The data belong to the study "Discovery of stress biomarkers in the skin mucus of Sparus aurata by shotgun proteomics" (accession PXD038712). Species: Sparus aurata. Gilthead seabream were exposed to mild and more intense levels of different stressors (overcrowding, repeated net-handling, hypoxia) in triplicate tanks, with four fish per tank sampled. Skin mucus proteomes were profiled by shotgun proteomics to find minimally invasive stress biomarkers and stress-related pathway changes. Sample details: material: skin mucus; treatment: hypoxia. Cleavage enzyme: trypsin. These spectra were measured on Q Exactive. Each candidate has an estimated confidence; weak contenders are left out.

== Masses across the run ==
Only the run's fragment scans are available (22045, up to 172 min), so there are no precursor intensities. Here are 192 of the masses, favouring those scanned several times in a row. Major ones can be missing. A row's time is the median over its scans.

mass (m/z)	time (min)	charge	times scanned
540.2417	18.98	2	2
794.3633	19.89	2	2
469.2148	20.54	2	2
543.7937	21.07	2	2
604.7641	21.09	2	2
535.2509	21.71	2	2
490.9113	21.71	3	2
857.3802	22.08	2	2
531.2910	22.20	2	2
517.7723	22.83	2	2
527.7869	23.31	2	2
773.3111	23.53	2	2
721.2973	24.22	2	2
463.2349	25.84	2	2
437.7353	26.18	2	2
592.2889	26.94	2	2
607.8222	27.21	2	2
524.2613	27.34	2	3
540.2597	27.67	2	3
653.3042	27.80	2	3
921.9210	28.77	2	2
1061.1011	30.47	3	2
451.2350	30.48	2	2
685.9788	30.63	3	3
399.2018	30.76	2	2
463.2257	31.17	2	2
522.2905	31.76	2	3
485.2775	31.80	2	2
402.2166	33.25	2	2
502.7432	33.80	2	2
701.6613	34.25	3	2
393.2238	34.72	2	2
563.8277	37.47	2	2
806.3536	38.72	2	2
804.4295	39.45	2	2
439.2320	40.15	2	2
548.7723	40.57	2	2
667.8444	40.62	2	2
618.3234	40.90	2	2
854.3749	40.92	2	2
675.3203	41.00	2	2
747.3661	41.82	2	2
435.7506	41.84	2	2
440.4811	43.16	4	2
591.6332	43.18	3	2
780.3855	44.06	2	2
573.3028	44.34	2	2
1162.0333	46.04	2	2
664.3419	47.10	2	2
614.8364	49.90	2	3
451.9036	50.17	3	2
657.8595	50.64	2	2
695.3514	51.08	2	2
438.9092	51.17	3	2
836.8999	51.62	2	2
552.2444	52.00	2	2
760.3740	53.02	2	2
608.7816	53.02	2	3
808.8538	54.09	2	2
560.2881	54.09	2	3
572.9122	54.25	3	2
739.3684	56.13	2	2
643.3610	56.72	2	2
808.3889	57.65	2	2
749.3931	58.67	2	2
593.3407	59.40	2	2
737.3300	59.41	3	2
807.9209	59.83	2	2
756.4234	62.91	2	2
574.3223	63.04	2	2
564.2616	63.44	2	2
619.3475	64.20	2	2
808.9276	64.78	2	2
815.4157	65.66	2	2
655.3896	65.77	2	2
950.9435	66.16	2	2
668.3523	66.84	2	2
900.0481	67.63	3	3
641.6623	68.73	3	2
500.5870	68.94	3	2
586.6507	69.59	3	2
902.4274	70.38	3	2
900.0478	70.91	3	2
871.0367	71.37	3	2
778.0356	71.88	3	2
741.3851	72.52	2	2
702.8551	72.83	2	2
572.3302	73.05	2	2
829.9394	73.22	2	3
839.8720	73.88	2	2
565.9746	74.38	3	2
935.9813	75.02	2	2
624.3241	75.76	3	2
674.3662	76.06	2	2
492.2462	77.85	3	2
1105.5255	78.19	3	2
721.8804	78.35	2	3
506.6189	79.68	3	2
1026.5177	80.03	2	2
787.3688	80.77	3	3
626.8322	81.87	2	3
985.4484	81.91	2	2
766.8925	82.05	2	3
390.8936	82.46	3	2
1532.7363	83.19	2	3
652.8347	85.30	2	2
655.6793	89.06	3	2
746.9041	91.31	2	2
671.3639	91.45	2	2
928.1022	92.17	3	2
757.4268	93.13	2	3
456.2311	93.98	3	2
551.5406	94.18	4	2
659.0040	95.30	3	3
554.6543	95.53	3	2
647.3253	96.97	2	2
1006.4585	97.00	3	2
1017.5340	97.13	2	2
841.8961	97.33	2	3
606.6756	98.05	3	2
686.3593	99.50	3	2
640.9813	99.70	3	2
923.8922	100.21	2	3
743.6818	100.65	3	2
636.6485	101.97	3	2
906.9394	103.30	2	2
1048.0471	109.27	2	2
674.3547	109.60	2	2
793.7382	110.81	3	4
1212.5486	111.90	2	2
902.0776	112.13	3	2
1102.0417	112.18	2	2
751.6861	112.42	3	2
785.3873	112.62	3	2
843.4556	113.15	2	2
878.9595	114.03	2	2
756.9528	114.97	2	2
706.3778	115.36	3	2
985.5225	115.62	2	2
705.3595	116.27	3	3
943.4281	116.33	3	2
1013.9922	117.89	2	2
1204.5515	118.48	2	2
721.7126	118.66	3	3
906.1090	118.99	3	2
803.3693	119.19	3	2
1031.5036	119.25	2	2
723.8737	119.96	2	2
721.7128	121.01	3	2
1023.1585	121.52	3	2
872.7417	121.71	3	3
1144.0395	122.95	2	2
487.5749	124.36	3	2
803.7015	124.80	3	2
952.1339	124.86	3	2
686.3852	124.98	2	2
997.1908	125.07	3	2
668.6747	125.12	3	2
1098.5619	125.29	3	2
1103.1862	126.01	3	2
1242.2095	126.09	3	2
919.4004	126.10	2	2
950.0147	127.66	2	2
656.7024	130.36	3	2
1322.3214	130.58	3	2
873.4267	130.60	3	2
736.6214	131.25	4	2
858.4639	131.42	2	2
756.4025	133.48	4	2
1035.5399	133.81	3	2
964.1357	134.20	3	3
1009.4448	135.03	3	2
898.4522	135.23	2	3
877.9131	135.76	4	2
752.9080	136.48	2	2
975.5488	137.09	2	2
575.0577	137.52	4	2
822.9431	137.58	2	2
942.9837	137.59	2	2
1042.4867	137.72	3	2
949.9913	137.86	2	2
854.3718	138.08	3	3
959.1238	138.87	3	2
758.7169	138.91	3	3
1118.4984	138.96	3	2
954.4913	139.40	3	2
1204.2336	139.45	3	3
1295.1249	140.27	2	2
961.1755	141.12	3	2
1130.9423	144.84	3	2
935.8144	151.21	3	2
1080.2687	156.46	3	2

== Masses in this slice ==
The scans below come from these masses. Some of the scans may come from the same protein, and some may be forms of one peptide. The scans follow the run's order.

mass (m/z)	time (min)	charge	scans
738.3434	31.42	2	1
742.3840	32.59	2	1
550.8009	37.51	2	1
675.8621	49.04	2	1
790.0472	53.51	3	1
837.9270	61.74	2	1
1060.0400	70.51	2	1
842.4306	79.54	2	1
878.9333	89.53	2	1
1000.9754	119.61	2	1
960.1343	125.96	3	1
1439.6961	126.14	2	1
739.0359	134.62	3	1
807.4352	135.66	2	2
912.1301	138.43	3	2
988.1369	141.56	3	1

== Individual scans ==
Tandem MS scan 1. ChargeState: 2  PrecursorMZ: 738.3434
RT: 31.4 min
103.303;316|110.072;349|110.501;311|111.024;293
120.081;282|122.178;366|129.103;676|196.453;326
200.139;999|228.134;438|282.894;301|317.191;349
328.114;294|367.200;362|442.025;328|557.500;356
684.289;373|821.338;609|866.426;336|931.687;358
Peaks accounted for: 367.200 -> y3, 684.289 -> y6, 821.338 -> y7, 228.134 -> b2, 129.103 -> y1-H2O, 200.139 -> a2, 110.072 -> immonium H
Best match: NLEGQLHSDDYGK
Probability correct: 90%
Protein: Spectrin beta chain (SPTBN2, A0A671YL46)

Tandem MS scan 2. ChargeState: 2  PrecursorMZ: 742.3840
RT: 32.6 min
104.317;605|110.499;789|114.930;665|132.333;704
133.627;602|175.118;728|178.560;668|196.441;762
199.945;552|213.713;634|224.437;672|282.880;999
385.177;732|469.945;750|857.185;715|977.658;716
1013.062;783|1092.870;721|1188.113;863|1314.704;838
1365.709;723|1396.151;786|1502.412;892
Peaks accounted for: none made
Best match: unknown

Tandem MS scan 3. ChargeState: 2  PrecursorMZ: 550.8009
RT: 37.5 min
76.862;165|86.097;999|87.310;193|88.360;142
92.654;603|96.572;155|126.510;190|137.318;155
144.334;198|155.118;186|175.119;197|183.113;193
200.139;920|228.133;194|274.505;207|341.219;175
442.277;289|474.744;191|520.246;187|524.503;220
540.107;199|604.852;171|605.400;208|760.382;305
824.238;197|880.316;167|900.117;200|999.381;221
Peaks accounted for: none made
Best match: unassigned

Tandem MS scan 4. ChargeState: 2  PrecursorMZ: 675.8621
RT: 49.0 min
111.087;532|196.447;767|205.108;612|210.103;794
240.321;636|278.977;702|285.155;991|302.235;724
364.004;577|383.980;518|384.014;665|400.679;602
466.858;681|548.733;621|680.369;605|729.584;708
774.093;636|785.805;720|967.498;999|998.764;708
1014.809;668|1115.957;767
Peaks accounted for: 680.369 -> y6, 967.498 -> y9, 285.155 -> b3
Best match: QGVVGVMPDHALK
Probability correct: 90%
Protein: Si:ch211-210b2.2 (LOC115569421, A0A671TIB5)

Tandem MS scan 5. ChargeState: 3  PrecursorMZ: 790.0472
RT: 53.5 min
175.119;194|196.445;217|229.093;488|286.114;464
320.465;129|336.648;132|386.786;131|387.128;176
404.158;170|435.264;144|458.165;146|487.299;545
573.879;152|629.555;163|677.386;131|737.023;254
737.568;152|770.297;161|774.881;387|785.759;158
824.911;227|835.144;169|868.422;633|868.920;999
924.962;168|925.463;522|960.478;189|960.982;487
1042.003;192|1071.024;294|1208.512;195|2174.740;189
Peaks accounted for: 175.119 -> y1, 487.299 -> y5, 824.911 -> y15++, 868.422 -> y16++, 924.962 -> y17++, 960.478 -> y18++, 1042.003 -> y19++, 229.093 -> b2, 286.114 -> b3, 868.920 -> y16++ isotope
Best match: NNGYAISTPTNEQYRGDGIAAR
Probability correct: 90%
Protein: 2-oxoisovalerate dehydrogenase subunit alpha (BCKDHA, A0A671XLX9)

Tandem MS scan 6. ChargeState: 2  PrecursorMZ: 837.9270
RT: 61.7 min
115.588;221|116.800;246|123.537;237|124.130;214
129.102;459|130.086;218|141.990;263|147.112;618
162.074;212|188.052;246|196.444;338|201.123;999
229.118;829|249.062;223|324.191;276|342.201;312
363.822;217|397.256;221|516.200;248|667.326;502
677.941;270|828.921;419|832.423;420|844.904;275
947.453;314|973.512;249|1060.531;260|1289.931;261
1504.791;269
Peaks accounted for: 147.112 -> y1, 832.423 -> y7, 947.453 -> y8, 1060.531 -> y9, 667.326 -> y11++, 229.118 -> b2, 342.201 -> b3, 129.102 -> y1-H2O, 130.086 -> y1-NH3, 324.191 -> b3-H2O, 201.123 -> a2, 828.921 -> precursor-H2O++
Best match: EVISWLDRNQSAEK
Probability correct: 90%
Protein: a variant or close relative of Heat shock protein 8 (HSPA8, A0A671U983)

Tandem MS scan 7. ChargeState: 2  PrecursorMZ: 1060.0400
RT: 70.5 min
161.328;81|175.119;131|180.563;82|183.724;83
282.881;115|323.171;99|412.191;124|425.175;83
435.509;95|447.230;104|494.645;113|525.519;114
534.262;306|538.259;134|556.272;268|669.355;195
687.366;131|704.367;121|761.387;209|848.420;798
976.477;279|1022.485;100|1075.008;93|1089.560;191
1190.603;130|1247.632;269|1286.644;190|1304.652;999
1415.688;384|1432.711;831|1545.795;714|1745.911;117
Peaks accounted for: 175.119 -> y1, 447.230 -> y4, 534.262 -> y5, 704.367 -> y7, 761.387 -> y8, 848.420 -> y9, 976.477 -> y10, 1089.560 -> y11, 1190.603 -> y12, 1247.632 -> y13, 1304.652 -> y14, 1432.711 -> y15, 1545.795 -> y16, 1745.911 -> y18, 687.366 -> b7, 1286.644 -> y14-H2O, 556.272 -> b6-H2O, 669.355 -> b7-H2O
Best match: GSQTSLLQGGTLQSGGLSGSQR
Probability correct: 99%
Protein: Desmoglein-2-like (LOC115592030, A0A671UTH7)

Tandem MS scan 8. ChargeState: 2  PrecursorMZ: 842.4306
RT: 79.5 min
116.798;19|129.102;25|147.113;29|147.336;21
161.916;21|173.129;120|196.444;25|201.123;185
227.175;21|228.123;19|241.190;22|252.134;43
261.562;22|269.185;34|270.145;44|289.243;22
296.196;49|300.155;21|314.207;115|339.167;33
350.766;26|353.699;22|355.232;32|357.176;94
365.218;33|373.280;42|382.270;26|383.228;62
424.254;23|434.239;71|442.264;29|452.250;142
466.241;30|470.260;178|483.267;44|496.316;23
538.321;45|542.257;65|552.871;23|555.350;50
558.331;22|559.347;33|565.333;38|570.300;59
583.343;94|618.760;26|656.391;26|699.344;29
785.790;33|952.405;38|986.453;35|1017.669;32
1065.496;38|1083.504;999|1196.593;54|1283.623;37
Peaks accounted for: 483.267 -> y5, 570.300 -> y6, 699.344 -> y7, 986.453 -> y10, 1083.504 -> y11, 542.257 -> y11++, 1196.593 -> y12, 1283.623 -> y13, 201.123 -> b2, 314.207 -> b3, 466.241 -> y5-NH3, 1065.496 -> y11-H2O, 296.196 -> b3-H2O, 383.228 -> b4-H2O, 470.260 -> b5-H2O, 583.343 -> b6-H2O, 173.129 -> a2, 227.175 -> int. IL
Best match: SILSSIPTGEESPGGPR
Probability correct: 99%
Protein: Spectrin beta chain (SPTBN2, A0A671YL46)

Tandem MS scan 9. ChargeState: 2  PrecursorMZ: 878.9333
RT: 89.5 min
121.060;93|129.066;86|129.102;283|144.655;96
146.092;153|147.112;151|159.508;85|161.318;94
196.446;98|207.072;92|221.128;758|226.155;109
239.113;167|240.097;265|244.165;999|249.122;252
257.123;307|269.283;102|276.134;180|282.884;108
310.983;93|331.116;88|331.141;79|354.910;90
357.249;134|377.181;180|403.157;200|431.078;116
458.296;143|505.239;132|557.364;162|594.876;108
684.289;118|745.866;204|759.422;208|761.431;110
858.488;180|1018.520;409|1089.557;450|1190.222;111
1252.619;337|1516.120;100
Peaks accounted for: 147.112 -> y1, 244.165 -> y2, 357.249 -> y3, 458.296 -> y4, 557.364 -> y5, 759.422 -> y7, 858.488 -> y8, 1018.520 -> y9, 1089.557 -> y10, 1252.619 -> y11, 249.122 -> b2, 377.181 -> b3, 505.239 -> b4, 129.102 -> y1-H2O, 226.155 -> y2-H2O, 745.866 -> y13-H2O++, 221.128 -> a2, 257.123 -> int. QQ, 276.134 -> int. FQ, 331.141 -> int. AC[Carbamidomethyl]V
Best match: TFQQYAC[Carbamidomethyl]VSDVTLPK
Probability correct: 99%
Protein: Annexin (LOC115592787, A0A671XRZ8)

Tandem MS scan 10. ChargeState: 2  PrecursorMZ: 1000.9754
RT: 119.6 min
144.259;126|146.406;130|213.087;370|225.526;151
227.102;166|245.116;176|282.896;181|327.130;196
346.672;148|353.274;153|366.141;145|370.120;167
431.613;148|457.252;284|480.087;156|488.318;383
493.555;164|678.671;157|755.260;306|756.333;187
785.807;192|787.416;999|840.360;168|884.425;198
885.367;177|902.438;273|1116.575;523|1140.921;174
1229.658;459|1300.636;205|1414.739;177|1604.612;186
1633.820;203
Peaks accounted for: 787.416 -> y7, 902.438 -> y8, 1116.575 -> y10, 1229.658 -> y11, 885.367 -> b8, 884.425 -> y8-H2O, 755.260 -> b7-NH3, 327.130 -> int. PDN
Best match: GSDPDNWLTIDPETAEIK
Probability correct: 60%
Protein: Desmoglein-2-like (LOC115592030, A0A671UTH7), if the peptide is right

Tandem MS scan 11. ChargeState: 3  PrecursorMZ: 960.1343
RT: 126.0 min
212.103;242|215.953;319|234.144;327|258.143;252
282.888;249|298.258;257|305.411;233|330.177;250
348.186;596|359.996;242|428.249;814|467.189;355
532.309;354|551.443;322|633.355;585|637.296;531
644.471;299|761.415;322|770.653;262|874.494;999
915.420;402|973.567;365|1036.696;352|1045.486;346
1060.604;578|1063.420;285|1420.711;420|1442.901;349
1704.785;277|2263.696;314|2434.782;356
Peaks accounted for: 234.144 -> y2, 348.186 -> y3, 532.309 -> y5, 633.355 -> y6, 761.415 -> y7, 874.494 -> y8, 973.567 -> y9, 1060.604 -> y10, 1420.711 -> y14, 915.420 -> b8, 330.177 -> y3-H2O, 258.143 -> y5-NH3++, 467.189 -> b4-H2O, 637.296 -> b6-H2O, 212.103 -> int. PN, 428.249 -> int. SVLQ
Best match: YYGTVAPYPNFNASSDASVLQTAINSK
Probability correct: 90%
Protein: Annexin (LOC115592787, A0A671XRZ8)

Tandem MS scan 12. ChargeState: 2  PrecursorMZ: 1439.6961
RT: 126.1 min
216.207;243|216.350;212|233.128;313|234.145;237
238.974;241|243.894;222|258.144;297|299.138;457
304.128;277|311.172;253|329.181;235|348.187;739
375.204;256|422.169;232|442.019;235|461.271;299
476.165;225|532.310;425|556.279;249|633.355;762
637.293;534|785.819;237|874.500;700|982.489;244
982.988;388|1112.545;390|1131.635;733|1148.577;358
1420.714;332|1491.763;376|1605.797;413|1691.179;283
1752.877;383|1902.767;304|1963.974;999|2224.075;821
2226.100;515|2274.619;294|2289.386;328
The same neutral mass as scan 11, in a different charge state and at about the same time. Recurring here: scan 11's y2, y3, y5, y6, y8 and y14.
Peaks accounted for: 234.145 -> y2, 348.187 -> y3, 461.271 -> y4, 532.310 -> y5, 633.355 -> y6, 874.500 -> y8, 1131.635 -> y11, 1420.714 -> y14, 1491.763 -> y15, 1605.797 -> y16, 1752.877 -> y17, 1963.974 -> y19, 982.489 -> y19++, 2224.075 -> y21, 1112.545 -> y21++, 637.293 -> b6-H2O, 299.138 -> a2, 258.144 -> int. GTV, 329.181 -> int. GTVA, 982.988 -> y19++ isotope
Best match: YYGTVAPYPNFNASSDASVLQTAINSK
Probability correct: 99%
Protein: Annexin (LOC115592787, A0A671XRZ8)

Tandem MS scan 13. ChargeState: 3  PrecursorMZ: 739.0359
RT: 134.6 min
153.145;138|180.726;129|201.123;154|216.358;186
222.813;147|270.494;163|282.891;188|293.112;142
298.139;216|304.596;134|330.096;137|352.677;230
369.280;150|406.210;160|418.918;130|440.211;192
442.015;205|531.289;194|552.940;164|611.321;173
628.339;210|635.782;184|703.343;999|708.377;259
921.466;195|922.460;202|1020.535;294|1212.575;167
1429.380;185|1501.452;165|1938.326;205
Peaks accounted for: 406.210 -> y3, 703.343 -> y6, 921.466 -> b10, 1020.535 -> b11, 298.139 -> int. PAE, 440.211 -> int. PGGLD
Best match: LGPGGLDPVDVYESLPAEMQK
Probability correct: 60%
Protein: Hsp90 co-chaperone Cdc37 (CDC37, A0A671V4U5), if the peptide is right

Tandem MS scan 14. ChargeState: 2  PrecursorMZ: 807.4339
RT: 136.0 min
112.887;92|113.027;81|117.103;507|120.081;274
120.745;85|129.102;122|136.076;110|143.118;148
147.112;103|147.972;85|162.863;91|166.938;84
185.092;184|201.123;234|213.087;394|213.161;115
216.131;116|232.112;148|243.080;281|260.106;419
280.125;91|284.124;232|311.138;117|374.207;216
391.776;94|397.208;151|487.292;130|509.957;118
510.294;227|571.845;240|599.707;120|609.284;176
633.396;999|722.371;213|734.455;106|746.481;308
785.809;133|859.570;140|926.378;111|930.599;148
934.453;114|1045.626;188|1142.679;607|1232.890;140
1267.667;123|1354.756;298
Peaks accounted for: 147.112 -> y1, 633.396 -> y5, 746.481 -> y6, 859.570 -> y7, 930.599 -> y8, 1045.626 -> y9, 1142.679 -> y10, 571.845 -> y10++, 1354.756 -> y12, 260.106 -> b2, 129.102 -> y1-H2O, 232.112 -> a2, 185.092 -> int. PD-CO, 213.087 -> int. PD, 284.124 -> int. PDA, 374.207 -> int. LPY, 397.208 -> int. PDAL, 487.292 -> int. LLPY, 510.294 -> int. PDALL, 609.284 -> int. PDPDAL, 136.076 -> immonium Y
Best match: VC[Carbamidomethyl]PDPDALLPYLIK
Probability correct: 99%
Protein: Si:ch211-210b2.2 (LOC115569421, A0A671TIB5)

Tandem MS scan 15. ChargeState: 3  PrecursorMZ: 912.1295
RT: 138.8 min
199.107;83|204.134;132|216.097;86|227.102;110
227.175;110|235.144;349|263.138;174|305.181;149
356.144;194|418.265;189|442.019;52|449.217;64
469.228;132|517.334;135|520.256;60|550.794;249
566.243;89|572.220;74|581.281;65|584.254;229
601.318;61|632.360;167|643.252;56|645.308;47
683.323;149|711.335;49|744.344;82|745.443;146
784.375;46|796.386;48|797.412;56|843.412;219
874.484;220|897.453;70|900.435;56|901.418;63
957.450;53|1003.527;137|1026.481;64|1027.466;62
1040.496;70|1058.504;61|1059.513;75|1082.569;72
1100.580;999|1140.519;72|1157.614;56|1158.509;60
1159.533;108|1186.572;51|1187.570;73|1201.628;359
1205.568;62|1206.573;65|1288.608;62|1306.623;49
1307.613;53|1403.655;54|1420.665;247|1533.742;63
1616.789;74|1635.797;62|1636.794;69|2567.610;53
Peaks accounted for: 204.134 -> y2, 305.181 -> y3, 418.265 -> y4, 517.334 -> y5, 632.360 -> y6, 745.443 -> y7, 874.484 -> y8, 1003.527 -> y9, 1100.580 -> y10, 550.794 -> y10++, 1201.628 -> y11, 601.318 -> y11++, 263.138 -> b2, 449.217 -> b3, 520.256 -> b4, 744.344 -> b6, 843.412 -> b7, 900.435 -> b8, 957.450 -> b9, 1058.504 -> b10, 1205.568 -> b11, 1306.623 -> b12, 1420.665 -> b13, 1533.742 -> b14, 1082.569 -> y10-H2O, 1040.496 -> b10-H2O, 1187.570 -> b11-H2O, 1288.608 -> b12-H2O, 1616.789 -> b15-H2O, 235.144 -> a2, 199.107 -> int. TP, 216.097 -> int. TN, 227.102 -> int. PE, 356.144 -> int. PEE, 469.228 -> int. PEEI, 584.254 -> int. PEEID, 683.323 -> int. PEEIDV, 1059.513 -> b10 isotope, 1206.573 -> b11 isotope
Best match: YVWASHVGGTFTNITPEEIDVLTGK
Probability correct: 99%
Protein: Profilin (pfn2, A0A671Z4F9)

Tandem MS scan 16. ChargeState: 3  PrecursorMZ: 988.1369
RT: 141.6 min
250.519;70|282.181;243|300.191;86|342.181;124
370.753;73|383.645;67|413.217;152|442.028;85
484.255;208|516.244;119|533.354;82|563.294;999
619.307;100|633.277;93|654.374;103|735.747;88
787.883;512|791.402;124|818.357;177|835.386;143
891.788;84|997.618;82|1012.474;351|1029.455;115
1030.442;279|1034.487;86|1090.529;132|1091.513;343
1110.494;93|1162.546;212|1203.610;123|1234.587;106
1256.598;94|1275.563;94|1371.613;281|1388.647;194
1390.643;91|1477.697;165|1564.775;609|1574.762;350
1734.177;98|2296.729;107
Peaks accounted for: 563.294 -> y5, 791.402 -> y7, 1034.487 -> y10, 1091.513 -> y11, 1162.546 -> y12, 1477.697 -> y15, 1574.762 -> y16, 787.883 -> y16++, 835.386 -> b7, 1275.563 -> b11, 1388.647 -> b12, 818.357 -> b7-NH3, 1029.455 -> b9-H2O, 1030.442 -> b9-NH3, 1371.613 -> b12-NH3, 342.181 -> int. PPF, 413.217 -> int. PPFA, 484.255 -> int. PPFAA, 633.277 -> int. PHWPD
Best match: QGTQPHWPDPMIPPFAAGGADLDPFGSR
Probability correct: 90%
Protein: Proteasome inhibitor PI31 subunit (psmf1, A0A671WCL8)

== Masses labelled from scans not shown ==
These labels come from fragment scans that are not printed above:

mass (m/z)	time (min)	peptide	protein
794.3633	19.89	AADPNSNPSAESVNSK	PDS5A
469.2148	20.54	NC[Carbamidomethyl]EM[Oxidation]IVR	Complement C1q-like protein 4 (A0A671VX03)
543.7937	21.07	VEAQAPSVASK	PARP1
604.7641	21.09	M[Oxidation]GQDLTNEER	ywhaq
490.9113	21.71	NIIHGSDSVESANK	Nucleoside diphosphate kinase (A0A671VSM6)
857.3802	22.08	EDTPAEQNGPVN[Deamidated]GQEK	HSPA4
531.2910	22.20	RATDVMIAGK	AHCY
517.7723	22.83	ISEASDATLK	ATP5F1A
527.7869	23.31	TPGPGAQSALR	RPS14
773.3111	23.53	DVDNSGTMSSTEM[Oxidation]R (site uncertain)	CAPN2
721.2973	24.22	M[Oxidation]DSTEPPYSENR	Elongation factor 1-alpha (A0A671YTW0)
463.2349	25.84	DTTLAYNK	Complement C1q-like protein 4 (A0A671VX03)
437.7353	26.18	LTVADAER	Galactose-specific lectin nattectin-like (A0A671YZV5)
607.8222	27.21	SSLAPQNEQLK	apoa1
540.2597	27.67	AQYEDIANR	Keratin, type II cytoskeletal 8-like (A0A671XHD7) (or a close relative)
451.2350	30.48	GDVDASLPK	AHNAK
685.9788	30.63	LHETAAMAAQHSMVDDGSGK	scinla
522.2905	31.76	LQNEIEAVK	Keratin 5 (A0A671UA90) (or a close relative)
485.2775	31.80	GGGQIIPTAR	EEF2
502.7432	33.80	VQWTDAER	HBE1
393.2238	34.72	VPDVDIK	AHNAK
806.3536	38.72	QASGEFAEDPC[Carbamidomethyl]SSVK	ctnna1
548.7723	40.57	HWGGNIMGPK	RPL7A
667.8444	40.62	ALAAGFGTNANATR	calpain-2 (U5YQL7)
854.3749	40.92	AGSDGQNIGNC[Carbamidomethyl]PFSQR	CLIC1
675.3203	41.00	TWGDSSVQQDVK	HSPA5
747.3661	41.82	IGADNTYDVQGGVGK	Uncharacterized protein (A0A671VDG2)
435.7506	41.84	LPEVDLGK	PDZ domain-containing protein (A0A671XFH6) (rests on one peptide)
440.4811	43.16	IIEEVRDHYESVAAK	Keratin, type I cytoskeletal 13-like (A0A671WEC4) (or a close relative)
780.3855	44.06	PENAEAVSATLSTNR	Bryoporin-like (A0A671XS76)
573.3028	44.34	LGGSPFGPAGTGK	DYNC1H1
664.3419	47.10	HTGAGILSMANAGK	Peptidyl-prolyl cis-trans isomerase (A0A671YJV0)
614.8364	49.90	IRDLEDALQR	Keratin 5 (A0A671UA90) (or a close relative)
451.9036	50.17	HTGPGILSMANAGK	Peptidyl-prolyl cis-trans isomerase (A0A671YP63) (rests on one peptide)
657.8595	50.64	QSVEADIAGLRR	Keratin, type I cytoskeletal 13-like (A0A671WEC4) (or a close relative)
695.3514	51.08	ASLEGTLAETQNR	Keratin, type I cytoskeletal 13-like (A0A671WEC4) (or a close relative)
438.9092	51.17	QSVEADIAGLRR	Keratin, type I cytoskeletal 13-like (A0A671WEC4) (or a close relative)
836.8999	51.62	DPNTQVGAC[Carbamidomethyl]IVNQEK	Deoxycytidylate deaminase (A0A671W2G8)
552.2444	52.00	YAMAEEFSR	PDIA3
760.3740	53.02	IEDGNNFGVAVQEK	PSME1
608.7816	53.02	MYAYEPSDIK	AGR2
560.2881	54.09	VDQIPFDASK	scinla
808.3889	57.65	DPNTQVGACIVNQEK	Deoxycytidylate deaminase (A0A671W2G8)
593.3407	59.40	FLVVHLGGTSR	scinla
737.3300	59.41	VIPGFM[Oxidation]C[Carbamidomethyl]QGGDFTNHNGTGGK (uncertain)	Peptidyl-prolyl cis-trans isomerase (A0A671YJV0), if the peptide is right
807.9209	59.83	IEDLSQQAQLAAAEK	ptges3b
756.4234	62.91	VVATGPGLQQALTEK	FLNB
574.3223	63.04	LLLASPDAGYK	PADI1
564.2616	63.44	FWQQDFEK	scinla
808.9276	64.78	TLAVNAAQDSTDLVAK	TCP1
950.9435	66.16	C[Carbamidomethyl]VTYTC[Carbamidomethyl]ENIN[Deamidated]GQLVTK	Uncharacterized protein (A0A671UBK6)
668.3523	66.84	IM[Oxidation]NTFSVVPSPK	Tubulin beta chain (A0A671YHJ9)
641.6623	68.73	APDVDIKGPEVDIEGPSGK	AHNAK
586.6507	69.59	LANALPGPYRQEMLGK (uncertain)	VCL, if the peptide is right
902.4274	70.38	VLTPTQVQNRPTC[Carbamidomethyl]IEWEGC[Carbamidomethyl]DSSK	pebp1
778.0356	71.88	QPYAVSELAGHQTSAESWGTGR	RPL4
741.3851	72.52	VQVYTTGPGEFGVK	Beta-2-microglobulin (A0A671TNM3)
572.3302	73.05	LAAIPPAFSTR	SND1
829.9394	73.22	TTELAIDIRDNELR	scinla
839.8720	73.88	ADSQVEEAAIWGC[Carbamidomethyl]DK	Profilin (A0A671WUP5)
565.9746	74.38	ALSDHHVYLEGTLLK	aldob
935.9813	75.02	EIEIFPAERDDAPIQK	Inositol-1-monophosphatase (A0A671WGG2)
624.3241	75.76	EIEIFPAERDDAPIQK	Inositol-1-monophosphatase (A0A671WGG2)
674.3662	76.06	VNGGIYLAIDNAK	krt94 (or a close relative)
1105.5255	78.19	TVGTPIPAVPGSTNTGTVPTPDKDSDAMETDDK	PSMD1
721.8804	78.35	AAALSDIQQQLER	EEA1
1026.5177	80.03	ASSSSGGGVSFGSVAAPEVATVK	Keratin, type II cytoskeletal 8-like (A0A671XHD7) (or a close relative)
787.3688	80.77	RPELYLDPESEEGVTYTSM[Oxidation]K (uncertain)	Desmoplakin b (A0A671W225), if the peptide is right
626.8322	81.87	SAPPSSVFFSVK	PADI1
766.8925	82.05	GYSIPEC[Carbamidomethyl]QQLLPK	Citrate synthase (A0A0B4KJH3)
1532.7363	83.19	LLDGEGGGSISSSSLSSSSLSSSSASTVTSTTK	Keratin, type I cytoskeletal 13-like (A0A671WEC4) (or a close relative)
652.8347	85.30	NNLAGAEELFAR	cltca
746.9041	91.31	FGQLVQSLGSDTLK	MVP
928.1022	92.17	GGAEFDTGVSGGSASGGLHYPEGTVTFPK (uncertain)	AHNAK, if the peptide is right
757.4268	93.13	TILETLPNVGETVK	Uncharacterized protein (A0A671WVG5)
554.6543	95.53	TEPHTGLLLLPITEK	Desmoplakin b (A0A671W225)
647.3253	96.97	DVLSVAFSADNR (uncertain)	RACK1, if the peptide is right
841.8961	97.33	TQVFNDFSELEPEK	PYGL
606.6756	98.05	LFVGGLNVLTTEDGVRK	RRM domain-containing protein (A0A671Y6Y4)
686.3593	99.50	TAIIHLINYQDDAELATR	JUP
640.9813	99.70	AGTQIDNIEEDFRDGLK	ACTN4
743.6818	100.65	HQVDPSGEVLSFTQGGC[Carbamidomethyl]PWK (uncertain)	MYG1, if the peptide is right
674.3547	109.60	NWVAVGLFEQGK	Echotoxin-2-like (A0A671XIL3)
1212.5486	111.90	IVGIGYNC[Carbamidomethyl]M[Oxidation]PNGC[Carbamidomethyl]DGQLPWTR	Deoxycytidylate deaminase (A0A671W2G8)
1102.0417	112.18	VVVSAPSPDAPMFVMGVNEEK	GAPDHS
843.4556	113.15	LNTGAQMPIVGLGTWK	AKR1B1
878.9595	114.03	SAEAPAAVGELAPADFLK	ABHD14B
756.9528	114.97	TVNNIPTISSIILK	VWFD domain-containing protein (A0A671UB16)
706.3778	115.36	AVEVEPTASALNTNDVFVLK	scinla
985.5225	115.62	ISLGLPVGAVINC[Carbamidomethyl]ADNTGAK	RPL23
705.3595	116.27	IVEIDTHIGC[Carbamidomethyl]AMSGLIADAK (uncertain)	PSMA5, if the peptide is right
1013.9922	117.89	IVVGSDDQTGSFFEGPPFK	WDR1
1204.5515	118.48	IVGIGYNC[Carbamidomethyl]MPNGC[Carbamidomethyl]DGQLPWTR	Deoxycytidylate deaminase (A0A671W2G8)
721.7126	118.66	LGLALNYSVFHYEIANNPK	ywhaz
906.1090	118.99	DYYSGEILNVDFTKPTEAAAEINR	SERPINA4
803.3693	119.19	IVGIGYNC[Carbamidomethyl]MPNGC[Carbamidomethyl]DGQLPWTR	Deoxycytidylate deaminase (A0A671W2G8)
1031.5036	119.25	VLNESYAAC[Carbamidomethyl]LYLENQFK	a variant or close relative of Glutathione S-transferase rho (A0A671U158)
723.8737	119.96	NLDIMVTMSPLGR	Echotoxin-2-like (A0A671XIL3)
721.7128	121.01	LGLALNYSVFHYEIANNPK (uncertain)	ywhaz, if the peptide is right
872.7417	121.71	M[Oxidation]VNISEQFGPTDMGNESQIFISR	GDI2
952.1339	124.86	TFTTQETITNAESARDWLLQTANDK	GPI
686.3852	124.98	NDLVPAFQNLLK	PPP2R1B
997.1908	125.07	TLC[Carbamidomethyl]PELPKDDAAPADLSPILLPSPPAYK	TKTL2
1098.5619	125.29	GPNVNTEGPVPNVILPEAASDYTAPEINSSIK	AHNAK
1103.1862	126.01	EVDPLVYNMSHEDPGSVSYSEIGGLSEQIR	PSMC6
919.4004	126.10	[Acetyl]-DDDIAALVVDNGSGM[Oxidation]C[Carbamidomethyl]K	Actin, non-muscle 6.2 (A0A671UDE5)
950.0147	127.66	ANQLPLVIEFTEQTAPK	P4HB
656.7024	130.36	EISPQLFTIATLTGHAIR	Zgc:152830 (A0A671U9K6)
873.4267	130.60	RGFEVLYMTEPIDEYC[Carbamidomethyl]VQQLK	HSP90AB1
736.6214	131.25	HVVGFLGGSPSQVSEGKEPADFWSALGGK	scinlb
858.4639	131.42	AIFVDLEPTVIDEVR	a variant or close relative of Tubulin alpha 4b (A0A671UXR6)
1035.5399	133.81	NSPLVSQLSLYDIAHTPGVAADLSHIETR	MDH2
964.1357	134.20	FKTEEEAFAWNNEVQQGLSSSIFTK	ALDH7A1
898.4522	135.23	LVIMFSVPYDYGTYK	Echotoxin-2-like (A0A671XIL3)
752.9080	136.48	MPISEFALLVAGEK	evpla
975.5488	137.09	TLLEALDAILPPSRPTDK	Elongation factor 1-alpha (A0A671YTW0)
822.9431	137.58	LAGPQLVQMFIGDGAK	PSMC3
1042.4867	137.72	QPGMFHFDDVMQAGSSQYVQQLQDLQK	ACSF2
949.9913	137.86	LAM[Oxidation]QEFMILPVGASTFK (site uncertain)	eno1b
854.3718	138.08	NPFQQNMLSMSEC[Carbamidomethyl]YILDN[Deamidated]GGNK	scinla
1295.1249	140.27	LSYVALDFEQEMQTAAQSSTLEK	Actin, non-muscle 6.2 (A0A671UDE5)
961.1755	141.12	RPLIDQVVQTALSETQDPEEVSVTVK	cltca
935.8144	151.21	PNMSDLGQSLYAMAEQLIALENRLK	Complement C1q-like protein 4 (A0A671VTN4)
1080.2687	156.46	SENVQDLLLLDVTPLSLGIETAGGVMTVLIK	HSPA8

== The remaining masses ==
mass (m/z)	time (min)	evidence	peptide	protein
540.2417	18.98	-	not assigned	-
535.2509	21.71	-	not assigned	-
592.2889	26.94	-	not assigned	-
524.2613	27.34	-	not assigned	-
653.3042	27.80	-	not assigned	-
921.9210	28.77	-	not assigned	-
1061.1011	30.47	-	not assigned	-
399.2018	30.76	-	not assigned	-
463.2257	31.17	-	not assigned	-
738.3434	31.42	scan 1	NLEGQLHSDDYGK	SPTBN2
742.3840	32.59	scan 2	not assigned	-
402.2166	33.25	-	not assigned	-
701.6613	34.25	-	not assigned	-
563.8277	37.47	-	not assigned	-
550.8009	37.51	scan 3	not assigned	-
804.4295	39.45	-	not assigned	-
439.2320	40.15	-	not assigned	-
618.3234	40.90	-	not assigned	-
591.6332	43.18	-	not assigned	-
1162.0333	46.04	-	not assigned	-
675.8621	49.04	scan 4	QGVVGVMPDHALK	Si:ch211-210b2.2 (A0A671TIB5)
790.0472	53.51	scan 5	NNGYAISTPTNEQYRGDGIAAR	BCKDHA
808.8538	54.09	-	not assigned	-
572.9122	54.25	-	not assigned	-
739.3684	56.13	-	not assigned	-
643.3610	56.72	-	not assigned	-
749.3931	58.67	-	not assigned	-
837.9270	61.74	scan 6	EVISWLDRNQSAEK	a variant or close relative of HSPA8
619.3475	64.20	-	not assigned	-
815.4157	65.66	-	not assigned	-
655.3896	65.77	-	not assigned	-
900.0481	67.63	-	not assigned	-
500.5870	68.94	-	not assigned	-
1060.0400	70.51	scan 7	GSQTSLLQGGTLQSGGLSGSQR	Desmoglein-2-like (A0A671UTH7)
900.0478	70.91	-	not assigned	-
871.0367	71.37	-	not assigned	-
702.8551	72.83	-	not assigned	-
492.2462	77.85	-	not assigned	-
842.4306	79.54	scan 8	SILSSIPTGEESPGGPR	SPTBN2
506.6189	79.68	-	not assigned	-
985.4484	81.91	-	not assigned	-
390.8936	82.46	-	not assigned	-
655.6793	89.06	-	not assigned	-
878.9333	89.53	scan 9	TFQQYAC[Carbamidomethyl]VSDVTLPK	Annexin (A0A671XRZ8)
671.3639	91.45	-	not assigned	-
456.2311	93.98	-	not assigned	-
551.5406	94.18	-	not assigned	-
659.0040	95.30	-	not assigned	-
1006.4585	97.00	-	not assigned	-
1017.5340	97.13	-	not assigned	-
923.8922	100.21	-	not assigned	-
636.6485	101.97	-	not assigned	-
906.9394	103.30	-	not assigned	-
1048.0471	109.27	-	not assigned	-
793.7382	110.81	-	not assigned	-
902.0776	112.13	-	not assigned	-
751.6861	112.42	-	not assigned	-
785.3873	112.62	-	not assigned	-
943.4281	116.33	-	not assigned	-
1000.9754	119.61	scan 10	GSDPDNWLTIDPETAEIK (uncertain)	Desmoglein-2-like (A0A671UTH7), if the peptide is right
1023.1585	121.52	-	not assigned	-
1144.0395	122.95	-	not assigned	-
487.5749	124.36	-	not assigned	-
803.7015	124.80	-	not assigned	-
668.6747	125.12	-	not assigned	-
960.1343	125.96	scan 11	YYGTVAPYPNFNASSDASVLQTAINSK	Annexin (A0A671XRZ8)
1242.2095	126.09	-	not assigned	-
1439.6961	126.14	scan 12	YYGTVAPYPNFNASSDASVLQTAINSK	Annexin (A0A671XRZ8)
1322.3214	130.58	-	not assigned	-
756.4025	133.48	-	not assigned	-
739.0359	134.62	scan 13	LGPGGLDPVDVYESLPAEMQK (uncertain)	CDC37, if the peptide is right
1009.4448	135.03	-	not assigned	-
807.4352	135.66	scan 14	VC[Carbamidomethyl]PDPDALLPYLIK	Si:ch211-210b2.2 (A0A671TIB5)
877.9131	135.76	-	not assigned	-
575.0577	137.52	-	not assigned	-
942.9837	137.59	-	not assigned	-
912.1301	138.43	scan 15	YVWASHVGGTFTNITPEEIDVLTGK	pfn2
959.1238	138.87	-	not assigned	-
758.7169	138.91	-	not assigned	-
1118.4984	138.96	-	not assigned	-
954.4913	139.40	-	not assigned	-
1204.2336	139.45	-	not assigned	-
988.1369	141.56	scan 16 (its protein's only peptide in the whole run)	QGTQPHWPDPMIPPFAAGGADLDPFGSR	psmf1 (rests on one peptide)
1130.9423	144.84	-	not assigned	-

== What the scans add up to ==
- Scans 1 and 8: 2 peptides of Spectrin beta chain (SPTBN2, A0A671YL46). These scans cover residues 1401-1413 and 2317-2333 of its 2377 residues.
- Scans 4 and 14: 2 peptides of Si:ch211-210b2.2 (LOC115569421, A0A671TIB5). These scans cover residues 306-318 and 511-524 of its 918 residues.
- Scans 9, 11 and 12: 2 peptides of Annexin (LOC115592787, A0A671XRZ8). These scans cover residues 32-58 and 236-250 of its 346 residues.